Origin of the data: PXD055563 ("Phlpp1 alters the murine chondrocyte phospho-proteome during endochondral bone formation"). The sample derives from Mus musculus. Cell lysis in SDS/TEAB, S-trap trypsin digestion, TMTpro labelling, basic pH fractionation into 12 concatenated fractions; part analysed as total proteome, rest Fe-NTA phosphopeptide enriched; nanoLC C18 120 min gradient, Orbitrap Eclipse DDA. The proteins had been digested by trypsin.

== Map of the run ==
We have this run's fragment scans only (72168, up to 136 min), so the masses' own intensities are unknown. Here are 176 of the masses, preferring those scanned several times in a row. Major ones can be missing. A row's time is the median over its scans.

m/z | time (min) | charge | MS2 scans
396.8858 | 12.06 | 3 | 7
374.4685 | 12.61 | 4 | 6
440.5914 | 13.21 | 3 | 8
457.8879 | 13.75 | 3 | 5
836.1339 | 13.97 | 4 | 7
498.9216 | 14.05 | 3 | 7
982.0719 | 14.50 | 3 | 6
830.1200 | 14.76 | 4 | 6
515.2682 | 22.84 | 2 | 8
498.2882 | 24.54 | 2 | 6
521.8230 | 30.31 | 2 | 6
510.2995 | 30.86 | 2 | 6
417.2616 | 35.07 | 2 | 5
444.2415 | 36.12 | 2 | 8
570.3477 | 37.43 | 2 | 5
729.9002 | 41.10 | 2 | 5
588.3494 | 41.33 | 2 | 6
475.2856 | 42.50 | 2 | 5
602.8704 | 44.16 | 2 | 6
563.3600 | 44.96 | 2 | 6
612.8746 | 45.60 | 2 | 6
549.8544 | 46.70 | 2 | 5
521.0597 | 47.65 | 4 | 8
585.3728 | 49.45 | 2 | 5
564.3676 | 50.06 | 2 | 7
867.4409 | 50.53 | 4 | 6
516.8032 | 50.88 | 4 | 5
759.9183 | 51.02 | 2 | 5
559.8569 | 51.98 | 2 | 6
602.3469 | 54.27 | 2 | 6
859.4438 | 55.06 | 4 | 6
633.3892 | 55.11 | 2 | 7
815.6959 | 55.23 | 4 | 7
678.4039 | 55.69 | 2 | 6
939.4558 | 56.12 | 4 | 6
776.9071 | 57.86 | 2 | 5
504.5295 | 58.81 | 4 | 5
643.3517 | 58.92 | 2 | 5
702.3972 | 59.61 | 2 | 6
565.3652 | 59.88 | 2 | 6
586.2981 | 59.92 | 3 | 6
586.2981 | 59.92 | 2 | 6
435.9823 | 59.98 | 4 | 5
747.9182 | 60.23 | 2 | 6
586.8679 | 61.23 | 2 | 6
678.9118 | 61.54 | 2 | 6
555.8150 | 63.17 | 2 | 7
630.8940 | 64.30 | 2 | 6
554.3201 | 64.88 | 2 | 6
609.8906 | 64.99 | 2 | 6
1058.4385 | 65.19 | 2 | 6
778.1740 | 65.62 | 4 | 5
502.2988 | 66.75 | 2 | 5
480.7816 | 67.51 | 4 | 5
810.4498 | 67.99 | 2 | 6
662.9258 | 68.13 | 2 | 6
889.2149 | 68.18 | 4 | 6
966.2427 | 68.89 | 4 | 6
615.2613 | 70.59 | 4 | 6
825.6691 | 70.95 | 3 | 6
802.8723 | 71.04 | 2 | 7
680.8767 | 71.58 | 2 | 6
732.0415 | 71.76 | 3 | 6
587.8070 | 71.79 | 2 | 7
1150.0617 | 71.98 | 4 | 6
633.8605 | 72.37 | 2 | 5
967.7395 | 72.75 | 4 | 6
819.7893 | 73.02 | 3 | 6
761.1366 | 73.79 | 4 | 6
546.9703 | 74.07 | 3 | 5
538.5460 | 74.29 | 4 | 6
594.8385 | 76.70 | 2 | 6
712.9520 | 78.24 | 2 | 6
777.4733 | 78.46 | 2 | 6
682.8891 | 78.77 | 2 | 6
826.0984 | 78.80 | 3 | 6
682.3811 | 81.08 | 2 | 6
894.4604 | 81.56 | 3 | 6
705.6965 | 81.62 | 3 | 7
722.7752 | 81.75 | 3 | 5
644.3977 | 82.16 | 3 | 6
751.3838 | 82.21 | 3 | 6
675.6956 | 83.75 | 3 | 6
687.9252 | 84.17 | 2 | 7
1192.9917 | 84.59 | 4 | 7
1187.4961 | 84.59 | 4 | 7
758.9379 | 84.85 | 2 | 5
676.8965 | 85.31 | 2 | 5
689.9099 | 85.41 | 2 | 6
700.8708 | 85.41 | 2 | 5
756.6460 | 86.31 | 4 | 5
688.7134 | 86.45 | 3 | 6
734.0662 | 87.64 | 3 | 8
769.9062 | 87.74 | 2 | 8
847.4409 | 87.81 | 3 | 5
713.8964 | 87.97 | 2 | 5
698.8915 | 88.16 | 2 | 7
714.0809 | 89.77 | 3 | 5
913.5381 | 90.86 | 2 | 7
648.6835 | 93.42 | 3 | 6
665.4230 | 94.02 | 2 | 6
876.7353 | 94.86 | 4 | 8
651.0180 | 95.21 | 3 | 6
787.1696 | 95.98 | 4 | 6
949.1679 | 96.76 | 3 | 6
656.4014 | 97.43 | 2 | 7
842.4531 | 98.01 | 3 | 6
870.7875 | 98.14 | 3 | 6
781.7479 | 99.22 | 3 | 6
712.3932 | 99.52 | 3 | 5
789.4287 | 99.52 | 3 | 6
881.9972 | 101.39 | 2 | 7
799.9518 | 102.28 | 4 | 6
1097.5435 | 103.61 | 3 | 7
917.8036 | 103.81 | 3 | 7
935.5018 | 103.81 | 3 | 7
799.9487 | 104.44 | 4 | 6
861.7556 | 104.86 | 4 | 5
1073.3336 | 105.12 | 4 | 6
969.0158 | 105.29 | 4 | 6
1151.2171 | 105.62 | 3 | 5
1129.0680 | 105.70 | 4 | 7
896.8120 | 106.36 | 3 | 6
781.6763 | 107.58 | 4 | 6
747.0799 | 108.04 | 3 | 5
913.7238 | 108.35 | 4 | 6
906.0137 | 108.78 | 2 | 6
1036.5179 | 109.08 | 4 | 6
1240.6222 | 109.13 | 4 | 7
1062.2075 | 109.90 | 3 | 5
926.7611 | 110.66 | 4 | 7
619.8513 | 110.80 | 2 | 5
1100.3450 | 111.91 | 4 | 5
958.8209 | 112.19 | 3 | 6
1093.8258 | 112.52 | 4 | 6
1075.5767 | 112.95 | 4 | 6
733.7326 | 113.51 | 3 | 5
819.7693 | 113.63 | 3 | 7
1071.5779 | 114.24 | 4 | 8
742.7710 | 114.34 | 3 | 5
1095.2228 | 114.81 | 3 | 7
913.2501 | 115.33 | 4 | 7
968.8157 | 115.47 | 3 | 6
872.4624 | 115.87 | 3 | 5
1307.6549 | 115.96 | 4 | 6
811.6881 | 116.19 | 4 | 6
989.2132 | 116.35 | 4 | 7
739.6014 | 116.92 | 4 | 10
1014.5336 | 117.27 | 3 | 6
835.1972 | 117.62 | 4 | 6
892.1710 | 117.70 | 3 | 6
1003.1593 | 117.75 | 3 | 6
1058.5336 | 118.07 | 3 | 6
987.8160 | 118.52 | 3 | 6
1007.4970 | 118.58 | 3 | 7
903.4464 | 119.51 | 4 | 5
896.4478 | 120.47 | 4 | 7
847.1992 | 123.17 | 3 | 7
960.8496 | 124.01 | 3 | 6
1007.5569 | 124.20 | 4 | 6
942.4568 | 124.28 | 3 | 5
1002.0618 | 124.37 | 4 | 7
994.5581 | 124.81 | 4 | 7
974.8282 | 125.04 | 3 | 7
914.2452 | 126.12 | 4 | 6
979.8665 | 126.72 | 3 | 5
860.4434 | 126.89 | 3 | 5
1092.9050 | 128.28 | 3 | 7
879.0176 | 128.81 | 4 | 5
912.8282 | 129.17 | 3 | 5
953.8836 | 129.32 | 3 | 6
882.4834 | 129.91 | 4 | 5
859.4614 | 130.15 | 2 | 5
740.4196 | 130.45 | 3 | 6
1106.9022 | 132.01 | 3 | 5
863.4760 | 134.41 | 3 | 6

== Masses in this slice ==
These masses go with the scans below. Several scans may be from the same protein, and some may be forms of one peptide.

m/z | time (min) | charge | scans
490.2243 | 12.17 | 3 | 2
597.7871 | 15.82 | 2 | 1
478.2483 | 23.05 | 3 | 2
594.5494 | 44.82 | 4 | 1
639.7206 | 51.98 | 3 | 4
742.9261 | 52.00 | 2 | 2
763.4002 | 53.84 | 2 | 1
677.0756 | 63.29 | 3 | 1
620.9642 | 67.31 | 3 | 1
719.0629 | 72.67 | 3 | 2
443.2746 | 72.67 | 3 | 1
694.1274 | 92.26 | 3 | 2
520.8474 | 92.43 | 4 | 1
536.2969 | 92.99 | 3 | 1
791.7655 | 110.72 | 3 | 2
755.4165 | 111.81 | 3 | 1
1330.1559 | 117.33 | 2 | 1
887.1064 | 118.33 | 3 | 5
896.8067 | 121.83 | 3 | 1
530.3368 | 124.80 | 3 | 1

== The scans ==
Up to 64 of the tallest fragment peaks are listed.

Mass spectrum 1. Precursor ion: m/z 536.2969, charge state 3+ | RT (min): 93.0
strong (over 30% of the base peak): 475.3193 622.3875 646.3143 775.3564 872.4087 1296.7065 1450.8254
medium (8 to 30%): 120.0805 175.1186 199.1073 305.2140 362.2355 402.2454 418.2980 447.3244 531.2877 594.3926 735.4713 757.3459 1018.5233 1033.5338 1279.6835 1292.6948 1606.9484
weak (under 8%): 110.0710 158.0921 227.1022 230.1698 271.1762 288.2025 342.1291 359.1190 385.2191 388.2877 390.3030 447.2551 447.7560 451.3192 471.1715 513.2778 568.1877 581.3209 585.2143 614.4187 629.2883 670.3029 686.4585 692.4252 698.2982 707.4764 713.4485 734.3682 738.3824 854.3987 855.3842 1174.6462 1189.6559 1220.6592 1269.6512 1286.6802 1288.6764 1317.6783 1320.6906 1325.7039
Rank 1: [+304.2071]-GLFLPEDENLR
Assignment confidence: 0.99
Protein: Aspartyl/asparaginyl beta-hydroxylase (Asph, Q8BSY0)
Explained peaks:
immonium F: 120.0805
y1-NH3: 158.0921
y1: 175.1186
internal PE-CO: 199.1073
internal PE: 227.1022
y2-NH3: 271.1762
y2: 288.2025
cleaved tag: 305.2140
internal PED: 342.1291
internal DEN: 359.1190
b1: 362.2355
y3-NH3: 385.2191
y3: 402.2454
a2: 447.3244
internal PEDE: 471.1715
b2: 475.3193
y4-H2O: 513.2778
y4: 531.2877
internal PEDEN: 585.2143
a3: 594.3926
b3: 622.3875
y5-NH3: 629.2883
y5: 646.3143
internal PEDENL: 698.2982
a4: 707.4764
b4: 735.4713
y6-H2O: 757.3459
y6: 775.3564
y7-H2O: 854.3987
y7-NH3: 855.3842
y7: 872.4087

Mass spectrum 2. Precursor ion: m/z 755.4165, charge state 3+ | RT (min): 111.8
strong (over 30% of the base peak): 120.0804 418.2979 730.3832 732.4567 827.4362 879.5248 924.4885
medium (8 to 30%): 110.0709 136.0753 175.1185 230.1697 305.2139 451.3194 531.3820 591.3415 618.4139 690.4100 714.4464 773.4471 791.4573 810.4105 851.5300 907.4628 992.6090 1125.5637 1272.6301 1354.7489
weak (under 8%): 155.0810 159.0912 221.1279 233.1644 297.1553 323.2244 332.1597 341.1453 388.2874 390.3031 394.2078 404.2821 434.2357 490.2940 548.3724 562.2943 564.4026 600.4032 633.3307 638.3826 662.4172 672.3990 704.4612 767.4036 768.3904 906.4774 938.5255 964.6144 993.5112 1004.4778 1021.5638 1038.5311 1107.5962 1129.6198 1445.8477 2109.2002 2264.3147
Rank 1: [+304.2071]-LISNFLFSNPPPAQTSAR
Assignment confidence: 0.99
Protein: UBX domain-containing protein 4 (Ubxn4, Q8VCH8)
Explained peaks:
immonium F: 120.0804
y1: 175.1185
internal PAQ: 297.1553
cleaved tag: 305.2139
a1: 390.3031
internal PPAQ: 394.2078
b1: 418.2979
y4: 434.2357
b2: 531.3820
y5: 562.2943
b3-H2O: 600.4032
b3: 618.4139
y6: 633.3307
a4: 704.4612
b4-H2O: 714.4464
y7: 730.3832
b4: 732.4567
y8-NH3: 810.4105
y8: 827.4362
a5: 851.5300
b5: 879.5248
y9-H2O: 906.4774
y9-NH3: 907.4628
y9: 924.4885
a6: 964.6144
b6: 992.6090
y10: 1038.5311
y11: 1125.5637
y12: 1272.6301

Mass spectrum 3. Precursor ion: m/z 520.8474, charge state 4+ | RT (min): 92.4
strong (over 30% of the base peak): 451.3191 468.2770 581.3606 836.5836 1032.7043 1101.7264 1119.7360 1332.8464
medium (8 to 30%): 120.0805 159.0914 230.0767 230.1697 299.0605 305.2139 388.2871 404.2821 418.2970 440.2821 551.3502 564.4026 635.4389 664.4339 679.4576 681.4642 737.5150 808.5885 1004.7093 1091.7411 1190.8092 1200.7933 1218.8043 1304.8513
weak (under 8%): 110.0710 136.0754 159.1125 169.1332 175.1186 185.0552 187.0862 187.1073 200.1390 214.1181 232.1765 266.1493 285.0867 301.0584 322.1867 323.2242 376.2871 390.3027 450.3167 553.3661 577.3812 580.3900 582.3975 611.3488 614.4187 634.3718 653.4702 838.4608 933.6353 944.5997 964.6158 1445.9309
Rank 1: [+304.2071]-K[+304.2071]VPVSVNLLAK[+304.2071]
Assignment confidence: 0.95
Protein: Ribosomal L1 domain-containing protein 1 (Rsl1d1, Q8BVY0)
Explained peaks:
internal VS-CO: 159.1125
internal VS: 187.1073
internal VN: 214.1181
cleaved tag: 305.2139
y1: 451.3191
y3: 635.4389
b1: 737.5150
a2: 808.5885
b2: 836.5836
b3: 933.6353
y6-NH3: 944.5997
a4: 1004.7093
b4: 1032.7043
a5: 1091.7411
b5-H2O: 1101.7264
b5: 1119.7360
a6: 1190.8092
b6-H2O: 1200.7933
b6: 1218.8043
a7: 1304.8513
b7: 1332.8464
b8: 1445.9309

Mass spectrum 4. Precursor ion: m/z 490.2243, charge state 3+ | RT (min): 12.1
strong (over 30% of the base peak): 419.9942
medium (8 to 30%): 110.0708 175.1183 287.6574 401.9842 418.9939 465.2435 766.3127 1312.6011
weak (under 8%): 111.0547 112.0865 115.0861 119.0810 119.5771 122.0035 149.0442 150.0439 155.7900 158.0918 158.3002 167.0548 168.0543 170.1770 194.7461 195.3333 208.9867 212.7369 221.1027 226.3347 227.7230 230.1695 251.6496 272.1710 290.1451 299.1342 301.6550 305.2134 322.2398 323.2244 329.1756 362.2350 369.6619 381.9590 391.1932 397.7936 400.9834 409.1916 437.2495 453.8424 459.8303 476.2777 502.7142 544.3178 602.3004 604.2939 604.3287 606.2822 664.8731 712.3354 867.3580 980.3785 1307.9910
Rank 1: [+304.2071]-C[+57.0215]HTC[+57.0215]NTTDR
Assignment confidence: 0.99
Protein: F-box only protein 11 (Fbxo11, Q7TPD1)
Explained peaks:
immonium H: 110.0708
immonium R-NH3: 112.0865
y1-NH3: 158.0918
y1: 175.1183
y2: 290.1451
b2^2: 301.6550
cleaved tag: 305.2134
y3: 391.1932
a1: 437.2495
b1: 465.2435
y8^2: 502.7142
b2: 602.3004
y5: 606.2822
y6: 766.3127
y7: 867.3580

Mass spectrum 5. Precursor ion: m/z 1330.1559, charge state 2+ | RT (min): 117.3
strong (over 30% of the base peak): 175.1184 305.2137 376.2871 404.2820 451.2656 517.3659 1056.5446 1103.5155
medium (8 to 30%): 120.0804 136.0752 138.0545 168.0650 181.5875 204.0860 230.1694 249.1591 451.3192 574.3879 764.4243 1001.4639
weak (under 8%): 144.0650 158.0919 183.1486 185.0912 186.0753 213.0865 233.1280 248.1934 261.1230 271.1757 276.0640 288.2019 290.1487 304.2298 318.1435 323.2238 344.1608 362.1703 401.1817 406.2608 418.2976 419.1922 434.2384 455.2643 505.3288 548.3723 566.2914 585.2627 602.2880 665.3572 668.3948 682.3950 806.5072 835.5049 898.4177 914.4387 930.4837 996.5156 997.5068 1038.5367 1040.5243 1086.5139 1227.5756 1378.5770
Rank 1: [+304.2071]-VLGPYTFSIC[+57.0215]DTSNFSDYIR
Assignment confidence: 0.90
Protein: Ubiquitin-like modifier-activating enzyme 1 (Uba1, Q02053)
Explained peaks:
immonium F: 120.0804
immonium Y: 136.0752
y1-NH3: 158.0919
y1: 175.1184
internal PY-CO: 233.1280
internal PY: 261.1230
y2-NH3: 271.1757
internal C[+57.0215]D: 276.0640
y2: 288.2019
cleaved tag: 305.2137
internal GPY: 318.1435
internal PYT-H2O: 344.1608
internal PYT: 362.1703
a1: 376.2871
b1: 404.2820
internal GPYT: 419.1922
y3-NH3: 434.2384
y3: 451.2656
b2: 517.3659
y4: 566.2914
b3: 574.3879
y7: 914.4387
y8: 1001.4639

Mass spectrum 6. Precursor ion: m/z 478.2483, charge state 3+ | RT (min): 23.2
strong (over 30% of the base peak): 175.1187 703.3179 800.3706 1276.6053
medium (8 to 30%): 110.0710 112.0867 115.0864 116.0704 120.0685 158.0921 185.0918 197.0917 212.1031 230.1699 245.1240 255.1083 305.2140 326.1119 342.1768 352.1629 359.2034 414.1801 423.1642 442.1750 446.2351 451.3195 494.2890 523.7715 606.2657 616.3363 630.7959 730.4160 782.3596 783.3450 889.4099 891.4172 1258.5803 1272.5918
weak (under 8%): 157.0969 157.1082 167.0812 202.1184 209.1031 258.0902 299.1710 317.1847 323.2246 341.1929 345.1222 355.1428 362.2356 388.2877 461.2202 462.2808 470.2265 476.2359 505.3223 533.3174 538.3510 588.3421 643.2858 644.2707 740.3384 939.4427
Rank 1: [+304.2071]-GDRPPC[+57.0215]SPSR
Assignment confidence: 0.99
Protein: Polypyrimidine tract-binding protein 3 (Ptbp3, Q8BHD7)
Explained peaks:
immonium R-NH3: 112.0867
internal SP-CO: 157.0969
y1-H2O: 157.1082
y1-NH3: 158.0921
internal SP-H2O: 167.0812
y1: 175.1187
internal SP: 185.0918
y2-NH3: 245.1240
internal PC[+57.0215]: 258.0902
cleaved tag: 305.2140
b3^2: 317.1847
y3-H2O: 341.1929
y3-NH3: 342.1768
internal PC[+57.0215]S: 345.1222
y6^2: 352.1629
internal PPC[+57.0215]: 355.1428
y3: 359.2034
b1: 362.2356
internal PPC[+57.0215]S: 442.1750
y4: 446.2351
y8-NH3^2: 470.2265
y5: 606.2657
b3-NH3: 616.3363
y6: 703.3179
b4: 730.4160
y7-H2O: 782.3596
y7-NH3: 783.3450
y7: 800.3706
y8-NH3: 939.4427

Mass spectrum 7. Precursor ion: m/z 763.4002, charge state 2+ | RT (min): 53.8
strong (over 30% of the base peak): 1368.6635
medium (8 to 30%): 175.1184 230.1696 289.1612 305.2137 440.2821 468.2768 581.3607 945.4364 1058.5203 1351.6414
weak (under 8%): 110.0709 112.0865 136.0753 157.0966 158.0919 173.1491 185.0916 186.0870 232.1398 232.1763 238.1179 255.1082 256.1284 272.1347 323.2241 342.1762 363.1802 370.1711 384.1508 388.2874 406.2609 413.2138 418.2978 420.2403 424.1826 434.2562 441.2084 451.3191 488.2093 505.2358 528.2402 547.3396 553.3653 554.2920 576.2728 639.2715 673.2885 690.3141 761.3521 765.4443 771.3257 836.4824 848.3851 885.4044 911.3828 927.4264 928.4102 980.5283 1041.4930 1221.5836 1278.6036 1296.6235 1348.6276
Rank 1: [+304.2071]-YLPSANASENR
Assignment confidence: 0.99
Protein: Rho-associated protein kinase 1 (Rock1, P70335)
Explained peaks:
immonium R-NH3: 112.0865
immonium Y: 136.0753
internal PS-CO: 157.0966
y1-NH3: 158.0919
y1: 175.1184
internal PS: 185.0916
internal AN: 186.0870
internal PSA-H2O: 238.1179
internal PSA: 256.1284
y2-NH3: 272.1347
y2: 289.1612
cleaved tag: 305.2137
internal PSAN: 370.1711
a1: 440.2821
internal PSANA: 441.2084
b1: 468.2768
y4-NH3: 488.2093
y4: 505.2358
internal PSANAS: 528.2402
a2: 553.3653
y5: 576.2728
b2: 581.3607
y6-NH3: 673.2885
y6: 690.3141
y7: 761.3521
b4: 765.4443
b5: 836.4824
y8: 848.3851
y9-H2O: 927.4264
y9-NH3: 928.4102
y9: 945.4364
y10-NH3: 1041.4930
y10: 1058.5203

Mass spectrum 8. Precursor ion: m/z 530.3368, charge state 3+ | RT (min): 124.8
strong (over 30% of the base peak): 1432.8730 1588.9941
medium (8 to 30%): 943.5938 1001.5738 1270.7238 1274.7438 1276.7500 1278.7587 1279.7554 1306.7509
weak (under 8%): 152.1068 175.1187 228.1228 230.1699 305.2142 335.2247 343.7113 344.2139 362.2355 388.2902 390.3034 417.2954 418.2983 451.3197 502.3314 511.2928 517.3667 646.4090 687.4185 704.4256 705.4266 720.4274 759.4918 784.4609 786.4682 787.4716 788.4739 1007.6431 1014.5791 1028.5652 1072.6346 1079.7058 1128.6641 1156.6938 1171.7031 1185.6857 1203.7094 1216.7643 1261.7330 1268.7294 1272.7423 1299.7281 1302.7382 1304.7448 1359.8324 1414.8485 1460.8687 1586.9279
Rank 1: unidentified

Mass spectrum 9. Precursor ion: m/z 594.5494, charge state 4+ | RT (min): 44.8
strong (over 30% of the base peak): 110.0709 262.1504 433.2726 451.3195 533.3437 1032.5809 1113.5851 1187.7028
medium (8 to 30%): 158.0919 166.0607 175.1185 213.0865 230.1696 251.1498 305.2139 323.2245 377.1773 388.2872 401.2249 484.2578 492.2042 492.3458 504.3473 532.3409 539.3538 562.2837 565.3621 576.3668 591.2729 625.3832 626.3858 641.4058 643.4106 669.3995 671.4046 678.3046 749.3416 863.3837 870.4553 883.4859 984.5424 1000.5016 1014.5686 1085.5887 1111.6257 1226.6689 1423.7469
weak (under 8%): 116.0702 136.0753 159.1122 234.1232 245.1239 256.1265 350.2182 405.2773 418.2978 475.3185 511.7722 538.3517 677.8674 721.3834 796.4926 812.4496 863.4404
Rank 1: [+304.2071]-IHVSDQELQSANASVDDSR
Assignment confidence: 0.99
Protein: Ubiquitin-like modifier-activating enzyme 1 (Uba1, Q02053)
Explained peaks:
immonium H: 110.0709
y1-NH3: 158.0919
y1: 175.1185
y2-NH3: 245.1239
y2: 262.1504
cleaved tag: 305.2139
y3: 377.1773
b1: 418.2978
b6-NH3^2: 484.2578
y4: 492.2042
y5: 591.2729
b9^2: 677.8674
y6: 678.3046
b10^2: 721.3834
y7: 749.3416
y8: 863.3837
b6: 984.5424
a7: 1085.5887
b7: 1113.5851
b8: 1226.6689
b10-H2O: 1423.7469

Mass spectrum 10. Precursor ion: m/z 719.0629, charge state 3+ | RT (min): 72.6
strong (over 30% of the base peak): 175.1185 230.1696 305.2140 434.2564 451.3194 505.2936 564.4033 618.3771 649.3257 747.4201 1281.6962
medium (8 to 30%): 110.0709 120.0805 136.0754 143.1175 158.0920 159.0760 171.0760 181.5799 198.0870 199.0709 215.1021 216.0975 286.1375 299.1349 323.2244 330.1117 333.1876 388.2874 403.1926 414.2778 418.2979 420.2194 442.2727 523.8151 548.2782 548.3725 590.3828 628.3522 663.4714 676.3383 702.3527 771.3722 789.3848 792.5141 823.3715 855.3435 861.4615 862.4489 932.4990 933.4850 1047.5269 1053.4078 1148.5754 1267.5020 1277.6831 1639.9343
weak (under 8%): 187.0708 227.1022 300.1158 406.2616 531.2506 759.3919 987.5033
Rank 1: [+304.2071]-EALENAN[+0.9840]TNTEVLK[+304.2071]
Assignment confidence: 0.50
Competing matches: [+304.2071]-EALEN[+0.9840]ANTNTEVLK[+304.2071] (0.45)
Positional isomers that this scan does not fully resolve.
Protein: Charged multivesicular body protein 4b (Chmp4b, Q9D8B3)
Explained peaks for the first candidate:
internal AN[+0.9840]-CO: 159.0760
internal AN[+0.9840]: 187.0708
internal TN-H2O: 198.0870
internal TN: 216.0975
cleaved tag: 305.2140
a1: 406.2616
b1: 434.2564
y1: 451.3194
b2: 505.2936
y2: 564.4033
a3: 590.3828
b3: 618.3771
y3: 663.4714
b4: 747.4201
y4: 792.5141
b5: 861.4615
b6: 932.4990
b7: 1047.5269
b8: 1148.5754
y9-NH3: 1277.6831

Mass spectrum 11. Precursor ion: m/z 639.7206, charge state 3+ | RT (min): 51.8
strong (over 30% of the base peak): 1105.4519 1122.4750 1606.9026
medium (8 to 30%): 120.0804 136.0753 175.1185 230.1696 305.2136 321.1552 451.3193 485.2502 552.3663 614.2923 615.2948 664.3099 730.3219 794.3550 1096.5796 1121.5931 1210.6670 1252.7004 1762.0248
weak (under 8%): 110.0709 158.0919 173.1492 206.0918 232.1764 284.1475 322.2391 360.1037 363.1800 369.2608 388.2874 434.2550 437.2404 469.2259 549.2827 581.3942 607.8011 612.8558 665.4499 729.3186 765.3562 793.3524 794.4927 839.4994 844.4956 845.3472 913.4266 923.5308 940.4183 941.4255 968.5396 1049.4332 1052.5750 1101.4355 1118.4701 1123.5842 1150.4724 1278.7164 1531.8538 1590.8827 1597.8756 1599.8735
Rank 1: [+304.2071]-K[+304.2071]QEEELTK[+304.2071]
Assignment confidence: 0.90
Protein: UBX domain-containing protein 4 (Ubxn4, Q8VCH8)
Explained peaks:
cleaved tag: 305.2136
b1^2: 369.2608
y1: 451.3193
y2: 552.3663
y3: 665.4499
y4: 794.4927
y5: 923.5308
y6: 1052.5750
b5: 1252.7004
Apparently also in the isolation window: [+304.2071]-EDDEFYR (2+), giving y1 175.1185, y3 485.2502, b2 549.2827, y4 614.2923, b3 664.3099, y5 729.3186, b4 793.3524, b5 940.4183

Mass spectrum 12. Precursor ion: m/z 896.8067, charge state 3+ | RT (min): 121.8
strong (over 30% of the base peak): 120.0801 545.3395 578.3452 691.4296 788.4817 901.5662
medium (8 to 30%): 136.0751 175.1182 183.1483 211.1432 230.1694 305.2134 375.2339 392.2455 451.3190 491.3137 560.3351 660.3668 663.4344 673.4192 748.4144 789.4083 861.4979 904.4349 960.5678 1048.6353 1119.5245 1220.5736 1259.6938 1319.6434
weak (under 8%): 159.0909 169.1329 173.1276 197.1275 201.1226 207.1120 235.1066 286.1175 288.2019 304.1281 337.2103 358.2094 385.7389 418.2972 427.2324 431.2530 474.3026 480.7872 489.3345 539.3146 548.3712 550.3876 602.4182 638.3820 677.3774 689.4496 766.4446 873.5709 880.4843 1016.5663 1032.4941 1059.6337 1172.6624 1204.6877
Rank 1: [+304.2071]-SVSLPIFSSFVTSQDEN[+0.9840]AVSLR
Assignment confidence: 0.99
Protein: Ribosomal L1 domain-containing protein 1 (Rsl1d1, Q8BVY0)
Explained peaks:
immonium F: 120.0801
internal SL-CO: 173.1276
y1: 175.1182
internal LP-CO: 183.1483
internal SL: 201.1226
internal FS-CO: 207.1120
internal LP: 211.1432
internal FS: 235.1066
y2: 288.2019
cleaved tag: 305.2134
y3-NH3: 358.2094
y3: 375.2339
b1: 392.2455
y4: 474.3026
b2: 491.3137
y5: 545.3395
b3-H2O: 560.3351
b3: 578.3452
y6: 660.3668
a4: 663.4344
b4-H2O: 673.4192
b4: 691.4296
b5: 788.4817
y7: 789.4083
a6: 873.5709
b6: 901.5662
y8: 904.4349
y9: 1032.4941
b7: 1048.6353
y10: 1119.5245
b9-H2O: 1204.6877
y11: 1220.5736
y12: 1319.6434

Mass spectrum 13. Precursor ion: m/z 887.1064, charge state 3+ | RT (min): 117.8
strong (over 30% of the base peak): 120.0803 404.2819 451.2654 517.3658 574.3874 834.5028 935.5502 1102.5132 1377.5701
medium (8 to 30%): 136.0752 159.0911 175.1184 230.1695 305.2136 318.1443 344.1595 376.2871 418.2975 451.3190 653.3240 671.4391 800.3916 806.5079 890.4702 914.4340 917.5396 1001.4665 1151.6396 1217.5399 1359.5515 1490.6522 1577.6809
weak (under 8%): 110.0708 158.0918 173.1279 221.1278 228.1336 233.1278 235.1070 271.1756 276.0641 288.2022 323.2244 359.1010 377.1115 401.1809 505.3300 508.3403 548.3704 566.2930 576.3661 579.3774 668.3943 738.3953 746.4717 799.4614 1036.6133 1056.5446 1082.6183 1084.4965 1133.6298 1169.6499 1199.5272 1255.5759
The same neutral mass as scan 5, at another charge and at about the same time. Shared peaks include that scan's b2, b3, y1, y2, y3, y4, y7 and y8.
Rank 1: [+304.2071]-VLGPYTFSIC[+57.0215]DTSNFSDYIR
Assignment confidence: 0.99
Protein: Ubiquitin-like modifier-activating enzyme 1 (Uba1, Q02053)
Explained peaks:
immonium F: 120.0803
immonium Y: 136.0752
y1-NH3: 158.0918
y1: 175.1184
internal FS: 235.1070
y2-NH3: 271.1756
internal C[+57.0215]D: 276.0641
y2: 288.2022
cleaved tag: 305.2136
internal GPY: 318.1443
internal C[+57.0215]DT-H2O: 359.1010
a1: 376.2871
internal C[+57.0215]DT: 377.1115
b1: 404.2819
y3: 451.2654
b2: 517.3658
y4: 566.2930
b3: 574.3874
y5: 653.3240
b4: 671.4391
y6: 800.3916
a5: 806.5079
b5: 834.5028
y7: 914.4340
b6-H2O: 917.5396
b6: 935.5502
y8: 1001.4665
b7: 1082.6183
y9-H2O: 1084.4965
y9: 1102.5132
b8-H2O: 1151.6396
b8: 1169.6499
y10-H2O: 1199.5272
y10: 1217.5399
y11-H2O: 1359.5515
y11: 1377.5701
y12: 1490.6522
y13: 1577.6809

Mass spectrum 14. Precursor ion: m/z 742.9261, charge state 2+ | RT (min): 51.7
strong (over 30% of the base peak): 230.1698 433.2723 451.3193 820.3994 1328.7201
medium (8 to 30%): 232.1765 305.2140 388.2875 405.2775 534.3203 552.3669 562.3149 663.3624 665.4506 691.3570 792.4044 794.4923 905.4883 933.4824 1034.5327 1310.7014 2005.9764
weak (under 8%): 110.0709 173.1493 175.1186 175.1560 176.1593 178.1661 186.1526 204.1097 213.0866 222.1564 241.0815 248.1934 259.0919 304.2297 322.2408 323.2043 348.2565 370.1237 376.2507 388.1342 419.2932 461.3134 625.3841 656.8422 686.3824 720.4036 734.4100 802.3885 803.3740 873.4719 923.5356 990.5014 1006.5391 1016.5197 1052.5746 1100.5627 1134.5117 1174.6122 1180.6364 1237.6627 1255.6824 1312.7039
Relative to scan 11, this peptide measures about 432.30 Da lighter. The peaks in common include scan 11's y1, y2, y3, y4, y5 and y6. Moved by the same mass: that scan's b5 to 820.3994 (b4 here).
Rank 1: [+304.2071]-QEEELTK[+304.2071]
Assignment confidence: 0.99
Protein: UBX domain-containing protein 4 (Ubxn4, Q8VCH8)
Explained peaks:
internal EE-H2O: 241.0815
internal EE: 259.0919
cleaved tag: 305.2140
internal EEE-H2O: 370.1237
internal EEE: 388.1342
a1: 405.2775
b1: 433.2723
y1: 451.3193
a2: 534.3203
y2: 552.3669
b2: 562.3149
a3: 663.3624
y3: 665.4506
b3: 691.3570
parent-NH3^2: 734.4100
a4: 792.4044
y4: 794.4923
b4-H2O: 802.3885
b4-NH3: 803.3740
b4: 820.3994
a5: 905.4883
y5: 923.5356
b5: 933.4824
a6: 1006.5391
b6-H2O: 1016.5197
b6: 1034.5327
y6: 1052.5746

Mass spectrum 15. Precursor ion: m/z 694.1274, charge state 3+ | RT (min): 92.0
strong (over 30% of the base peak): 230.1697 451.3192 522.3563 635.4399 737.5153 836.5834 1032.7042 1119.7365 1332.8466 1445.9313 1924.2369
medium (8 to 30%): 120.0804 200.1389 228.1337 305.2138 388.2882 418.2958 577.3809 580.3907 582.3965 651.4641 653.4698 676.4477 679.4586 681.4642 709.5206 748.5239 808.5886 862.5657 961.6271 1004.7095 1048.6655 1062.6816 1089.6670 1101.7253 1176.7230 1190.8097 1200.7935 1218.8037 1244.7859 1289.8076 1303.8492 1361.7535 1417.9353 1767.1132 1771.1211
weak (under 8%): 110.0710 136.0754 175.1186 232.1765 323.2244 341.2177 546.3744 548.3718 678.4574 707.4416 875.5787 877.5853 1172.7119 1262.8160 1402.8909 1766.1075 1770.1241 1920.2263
Same neutral mass as scan 3, in a different charge state and at about the same time. Recurring here: scan 3's b2, b4, b5, b6, b7, b8, y1 and y3.
Rank 1: [+304.2071]-K[+304.2071]VPVSVNLLAK[+304.2071]
Assignment confidence: 0.99
Protein: Ribosomal L1 domain-containing protein 1 (Rsl1d1, Q8BVY0)
Explained peaks:
internal NL-CO: 200.1389
internal NL: 228.1337
cleaved tag: 305.2138
internal NLL: 341.2177
y1: 451.3192
y2: 522.3563
y3: 635.4399
a1: 709.5206
b1: 737.5153
y4: 748.5239
a2: 808.5886
b2: 836.5834
y5: 862.5657
y6: 961.6271
a4: 1004.7095
b4: 1032.7042
y7: 1048.6655
b5-H2O: 1101.7253
b5: 1119.7365
a6: 1190.8097
b6-H2O: 1200.7935
b6: 1218.8037
y9: 1244.7859
b7: 1332.8466
a8: 1417.9353
b8: 1445.9313

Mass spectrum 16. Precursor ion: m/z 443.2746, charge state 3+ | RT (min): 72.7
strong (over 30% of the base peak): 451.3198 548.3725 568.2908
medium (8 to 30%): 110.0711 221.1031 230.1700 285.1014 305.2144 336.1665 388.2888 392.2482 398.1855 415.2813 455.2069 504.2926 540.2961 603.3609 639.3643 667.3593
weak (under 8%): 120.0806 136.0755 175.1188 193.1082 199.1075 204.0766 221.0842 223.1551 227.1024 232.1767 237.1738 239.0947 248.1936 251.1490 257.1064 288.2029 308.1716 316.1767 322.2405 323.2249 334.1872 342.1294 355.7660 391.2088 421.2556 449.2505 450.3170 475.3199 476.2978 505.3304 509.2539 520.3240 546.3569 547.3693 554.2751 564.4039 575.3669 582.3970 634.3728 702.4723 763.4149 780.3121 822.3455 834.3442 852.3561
Rank 1: M[+15.9949]HLGLVIPK[+304.2071]
Assignment confidence: 0.55
Competing matches: MH[+15.9949]LGLVIPK[+304.2071] (0.40)
Positional isomers that this scan does not fully resolve.
Protein: Aspartyl/asparaginyl beta-hydroxylase (Asph, Q8BSY0)
Explained peaks for the first candidate:
immonium H: 110.0711
b2-CH4SO: 221.1031
internal HL-CO: 223.1551
internal HL: 251.1490
a2: 257.1064
b2: 285.1014
cleaved tag: 305.2144
internal HLG: 308.1716
b6^2: 334.1872
b4-CH4SO: 391.2088
b3: 398.1855
internal HLGL: 421.2556
y1: 451.3198
b4: 455.2069
b5-CH4SO: 504.2926
a5: 540.2961
y2: 548.3725
b5: 568.2908
b6-CH4SO: 603.3609
a6: 639.3643
b6: 667.3593

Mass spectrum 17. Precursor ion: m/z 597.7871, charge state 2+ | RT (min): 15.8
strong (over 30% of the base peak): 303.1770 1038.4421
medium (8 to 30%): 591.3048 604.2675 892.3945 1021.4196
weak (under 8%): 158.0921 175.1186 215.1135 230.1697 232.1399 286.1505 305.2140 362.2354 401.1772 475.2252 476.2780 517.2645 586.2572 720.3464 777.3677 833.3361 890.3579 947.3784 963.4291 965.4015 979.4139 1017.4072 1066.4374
Rank 1: [+304.2071]-GGGDEGDAGR
Assignment confidence: 0.99
Protein: FERM domain-containing protein 4A (Frmd4a, Q8BIE6)
Explained peaks:
y1-NH3: 158.0921
y1: 175.1186
y2-NH3: 215.1135
y2: 232.1399
y3-NH3: 286.1505
y3: 303.1770
cleaved tag: 305.2140
b1: 362.2354
y4-NH3: 401.1772
y5: 475.2252
b3: 476.2780
y6-H2O: 586.2572
b4: 591.3048
y6: 604.2675
b5: 720.3464
b6: 777.3677
y9: 833.3361
b7: 892.3945
b8: 963.4291

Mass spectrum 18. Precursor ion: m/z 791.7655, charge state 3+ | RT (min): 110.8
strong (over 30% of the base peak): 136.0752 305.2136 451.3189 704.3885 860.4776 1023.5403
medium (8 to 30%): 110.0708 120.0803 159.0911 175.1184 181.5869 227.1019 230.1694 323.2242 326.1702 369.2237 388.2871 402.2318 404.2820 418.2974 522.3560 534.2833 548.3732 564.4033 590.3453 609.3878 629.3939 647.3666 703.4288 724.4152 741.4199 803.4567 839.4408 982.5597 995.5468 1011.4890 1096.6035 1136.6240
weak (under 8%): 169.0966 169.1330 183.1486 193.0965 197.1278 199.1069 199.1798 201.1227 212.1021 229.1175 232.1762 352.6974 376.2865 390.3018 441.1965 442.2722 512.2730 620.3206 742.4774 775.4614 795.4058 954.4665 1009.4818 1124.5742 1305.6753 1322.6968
Rank 1: [+304.2071]-NDLGVGYLLLGDN[+0.9840]DSAK[+304.2071]
Assignment confidence: 0.99
Protein: Aspartyl/asparaginyl beta-hydroxylase (Asph, Q8BSY0)
Explained peaks:
immonium Y: 136.0752
internal DL-CO: 201.1227
internal DL: 229.1175
cleaved tag: 305.2136
y1: 451.3189
y2: 522.3560
b2: 534.2833
y3: 609.3878
b3: 647.3666
b4: 704.3885
y4: 724.4152
a5: 775.4614
b5: 803.4567
y5: 839.4408
b6: 860.4776
y6: 954.4665
a7: 995.5468
y7: 1011.4890
b7: 1023.5403
y8: 1124.5742
b8: 1136.6240

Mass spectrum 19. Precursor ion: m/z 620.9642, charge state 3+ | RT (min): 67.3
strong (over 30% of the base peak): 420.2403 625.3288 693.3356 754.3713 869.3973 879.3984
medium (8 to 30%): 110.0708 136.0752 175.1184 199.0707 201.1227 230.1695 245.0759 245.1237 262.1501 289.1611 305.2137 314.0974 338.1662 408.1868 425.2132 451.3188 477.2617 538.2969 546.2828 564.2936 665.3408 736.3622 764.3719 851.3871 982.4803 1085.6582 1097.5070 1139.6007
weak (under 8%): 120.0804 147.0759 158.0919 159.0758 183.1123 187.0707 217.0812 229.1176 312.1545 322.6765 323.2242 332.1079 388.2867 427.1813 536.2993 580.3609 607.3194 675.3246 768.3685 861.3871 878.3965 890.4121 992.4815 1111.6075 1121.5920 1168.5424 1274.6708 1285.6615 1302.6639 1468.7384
Rank 1: [+304.2071]-N[+0.9840]GSEADIDESLYSR
Assignment confidence: 0.99
Protein: Ubiquitin-like modifier-activating enzyme 1 (Uba1, Q02053)
Explained peaks:
immonium Y: 136.0752
y1-NH3: 158.0919
internal AD-CO: 159.0758
y1: 175.1184
internal SL-H2O: 183.1123
internal AD: 187.0707
internal SE-H2O: 199.0707
internal SL: 201.1227
internal SE: 217.0812
internal DI: 229.1176
internal DE: 245.0759
y2-NH3: 245.1237
y2: 262.1501
cleaved tag: 305.2137
internal DES-H2O: 314.0974
internal DES: 332.1079
y3-NH3: 408.1868
b1: 420.2403
y3: 425.2132
b2: 477.2617
a3: 536.2993
y4: 538.2969
b3-H2O: 546.2828
b3: 564.2936
y5-H2O: 607.3194
y5: 625.3288
a4: 665.3408
b4-H2O: 675.3246
b4: 693.3356
y6-H2O: 736.3622
y6: 754.3713
b5: 764.3719
y7-H2O: 851.3871
b6-H2O: 861.3871
y7: 869.3973
b6: 879.3984
y8: 982.4803
b7: 992.4815
y9: 1097.5070
y10: 1168.5424

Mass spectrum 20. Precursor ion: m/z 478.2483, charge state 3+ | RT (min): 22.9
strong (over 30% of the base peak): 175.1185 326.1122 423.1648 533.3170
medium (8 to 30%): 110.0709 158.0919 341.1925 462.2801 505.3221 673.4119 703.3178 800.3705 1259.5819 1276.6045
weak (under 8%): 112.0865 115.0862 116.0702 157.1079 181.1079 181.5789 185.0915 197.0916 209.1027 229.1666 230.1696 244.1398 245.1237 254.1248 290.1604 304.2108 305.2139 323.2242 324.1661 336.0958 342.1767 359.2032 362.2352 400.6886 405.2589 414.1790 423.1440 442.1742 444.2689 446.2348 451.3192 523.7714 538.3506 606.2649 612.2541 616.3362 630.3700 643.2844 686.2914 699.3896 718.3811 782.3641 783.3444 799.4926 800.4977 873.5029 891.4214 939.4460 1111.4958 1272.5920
Same precursor as scan 6 and at about the same time. The peaks in common include scan 6's b1, y1, y3, y4, y5, y6 and y7.
Rank 1: [+304.2071]-GDRPPC[+57.0215]SPSR
Assignment confidence: 0.99
Protein: Polypyrimidine tract-binding protein 3 (Ptbp3, Q8BHD7)
Explained peaks:
immonium R-NH3: 112.0865
y1-H2O: 157.1079
y1-NH3: 158.0919
y1: 175.1185
y2-H2O: 244.1398
y2-NH3: 245.1237
cleaved tag: 305.2139
y3-H2O: 341.1925
y3-NH3: 342.1767
y3: 359.2032
b1: 362.2352
y7^2: 400.6886
internal PPC[+57.0215]S: 442.1742
y4: 446.2348
y5: 606.2649
b3-NH3: 616.3362
y6-NH3: 686.2914
y6: 703.3178
y7-H2O: 782.3641
y7-NH3: 783.3444
y7: 800.3705
y8-NH3: 939.4460

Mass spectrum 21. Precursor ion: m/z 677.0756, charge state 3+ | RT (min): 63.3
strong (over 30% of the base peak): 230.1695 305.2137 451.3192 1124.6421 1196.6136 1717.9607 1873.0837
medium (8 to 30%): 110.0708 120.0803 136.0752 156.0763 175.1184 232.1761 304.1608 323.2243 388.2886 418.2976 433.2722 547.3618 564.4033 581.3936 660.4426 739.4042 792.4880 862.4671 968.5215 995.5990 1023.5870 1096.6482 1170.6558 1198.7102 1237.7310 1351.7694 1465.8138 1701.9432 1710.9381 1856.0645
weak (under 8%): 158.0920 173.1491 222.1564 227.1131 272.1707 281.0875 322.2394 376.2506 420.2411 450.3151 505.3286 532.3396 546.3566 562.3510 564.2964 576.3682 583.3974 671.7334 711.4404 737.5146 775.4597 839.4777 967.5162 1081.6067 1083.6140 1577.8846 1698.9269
Rank 1: [+304.2071]-K[+304.2071]EEEINNLK[+304.2071]
Assignment confidence: 0.99
Protein: Rho-associated protein kinase 1 (Rock1, P70335)
Explained peaks:
cleaved tag: 305.2137
y1: 451.3192
y2: 564.4033
b1: 737.5146
y4-NH3: 775.4597
y4: 792.4880
b3: 995.5990
a4: 1096.6482
b4: 1124.6421
b5: 1237.7310
b6: 1351.7694
b7: 1465.8138

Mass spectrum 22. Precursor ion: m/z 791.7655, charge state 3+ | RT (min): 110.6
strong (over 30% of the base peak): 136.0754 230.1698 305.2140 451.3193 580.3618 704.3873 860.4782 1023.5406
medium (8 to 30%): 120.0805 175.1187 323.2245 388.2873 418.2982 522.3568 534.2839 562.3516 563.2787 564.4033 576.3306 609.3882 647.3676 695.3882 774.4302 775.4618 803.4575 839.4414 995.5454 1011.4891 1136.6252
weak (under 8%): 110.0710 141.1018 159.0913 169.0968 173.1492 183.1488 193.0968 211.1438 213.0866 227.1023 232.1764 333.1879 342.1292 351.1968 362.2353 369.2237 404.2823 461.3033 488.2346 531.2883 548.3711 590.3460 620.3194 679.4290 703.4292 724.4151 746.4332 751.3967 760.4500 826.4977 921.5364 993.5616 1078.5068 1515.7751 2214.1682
Same precursor as scan 18 and at about the same time. Shared peaks include that scan's b7, b8, y1, y2, y3, y4, y5 and y7.
Rank 1: [+304.2071]-NDLGVGYLLLGDN[+0.9840]DSAK[+304.2071]
Assignment confidence: 0.99
Protein: Aspartyl/asparaginyl beta-hydroxylase (Asph, Q8BSY0)
Explained peaks:
immonium Y: 136.0754
cleaved tag: 305.2140
y1: 451.3193
y2: 522.3568
b2: 534.2839
y3: 609.3882
b3: 647.3676
b4: 704.3873
y4: 724.4151
a5: 775.4618
b5: 803.4575
y5: 839.4414
b6: 860.4782
a7: 995.5454
y7: 1011.4891
b7: 1023.5406
b8: 1136.6252

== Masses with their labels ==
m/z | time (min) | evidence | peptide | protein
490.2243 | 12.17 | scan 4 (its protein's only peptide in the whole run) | [+304.2071]-C[+57.0215]HTC[+57.0215]NTTDR | Fbxo11 (rests on one peptide)
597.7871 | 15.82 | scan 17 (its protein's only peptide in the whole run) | [+304.2071]-GGGDEGDAGR | Frmd4a (rests on one peptide)
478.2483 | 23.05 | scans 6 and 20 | [+304.2071]-GDRPPC[+57.0215]SPSR | Ptbp3
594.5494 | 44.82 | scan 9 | [+304.2071]-IHVSDQELQSANASVDDSR | Uba1
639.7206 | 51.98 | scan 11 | [+304.2071]-K[+304.2071]QEEELTK[+304.2071] | Ubxn4
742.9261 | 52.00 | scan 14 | [+304.2071]-QEEELTK[+304.2071] | Ubxn4
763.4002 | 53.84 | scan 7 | [+304.2071]-YLPSANASENR | Rock1
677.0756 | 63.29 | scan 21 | [+304.2071]-K[+304.2071]EEEINNLK[+304.2071] | Rock1
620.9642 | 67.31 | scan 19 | [+304.2071]-N[+0.9840]GSEADIDESLYSR | Uba1
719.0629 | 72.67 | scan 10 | [+304.2071]-EALENAN[+0.9840]TNTEVLK[+304.2071] (site uncertain) | Chmp4b
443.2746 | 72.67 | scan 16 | M[+15.9949]HLGLVIPK[+304.2071] (site uncertain) | Asph
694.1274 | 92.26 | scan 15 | [+304.2071]-K[+304.2071]VPVSVNLLAK[+304.2071] | Rsl1d1
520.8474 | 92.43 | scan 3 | [+304.2071]-K[+304.2071]VPVSVNLLAK[+304.2071] | Rsl1d1
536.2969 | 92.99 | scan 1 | [+304.2071]-GLFLPEDENLR | Asph
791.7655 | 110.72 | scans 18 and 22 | [+304.2071]-NDLGVGYLLLGDN[+0.9840]DSAK[+304.2071] | Asph
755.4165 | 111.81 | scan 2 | [+304.2071]-LISNFLFSNPPPAQTSAR | Ubxn4
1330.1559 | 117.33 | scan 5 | [+304.2071]-VLGPYTFSIC[+57.0215]DTSNFSDYIR | Uba1
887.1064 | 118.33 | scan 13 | [+304.2071]-VLGPYTFSIC[+57.0215]DTSNFSDYIR | Uba1
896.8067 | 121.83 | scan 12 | [+304.2071]-SVSLPIFSSFVTSQDEN[+0.9840]AVSLR | Rsl1d1
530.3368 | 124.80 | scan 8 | unassigned | -

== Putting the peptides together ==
- Scans 1, 16, 18 and 22: 3 peptides of Aspartyl/asparaginyl beta-hydroxylase (Asph, Q8BSY0). These scans cover residues 441-457, 593-603 and 672-680 of its 741 residues.
- Scans 2, 11 and 14: 3 peptides of UBX domain-containing protein 4 (Ubxn4, Q8VCH8). These scans cover residues 240-247 and 426-443 of its 506 residues.
- Scans 3, 12 and 15: 2 peptides of Ribosomal L1 domain-containing protein 1 (Rsl1d1, Q8BVY0). These scans cover residues 177-187 and 257-278 of its 452 residues.
- Scans 5, 9, 13 and 19: 3 peptides of Ubiquitin-like modifier-activating enzyme 1 (Uba1, Q02053). These scans cover residues 44-57, 269-288 and 807-825 of its 1058 residues.
- Scans 7 and 21: 2 peptides of Rho-associated protein kinase 1 (Rock1, P70335). These scans cover residues 405-415 and 977-985 of its 1354 residues.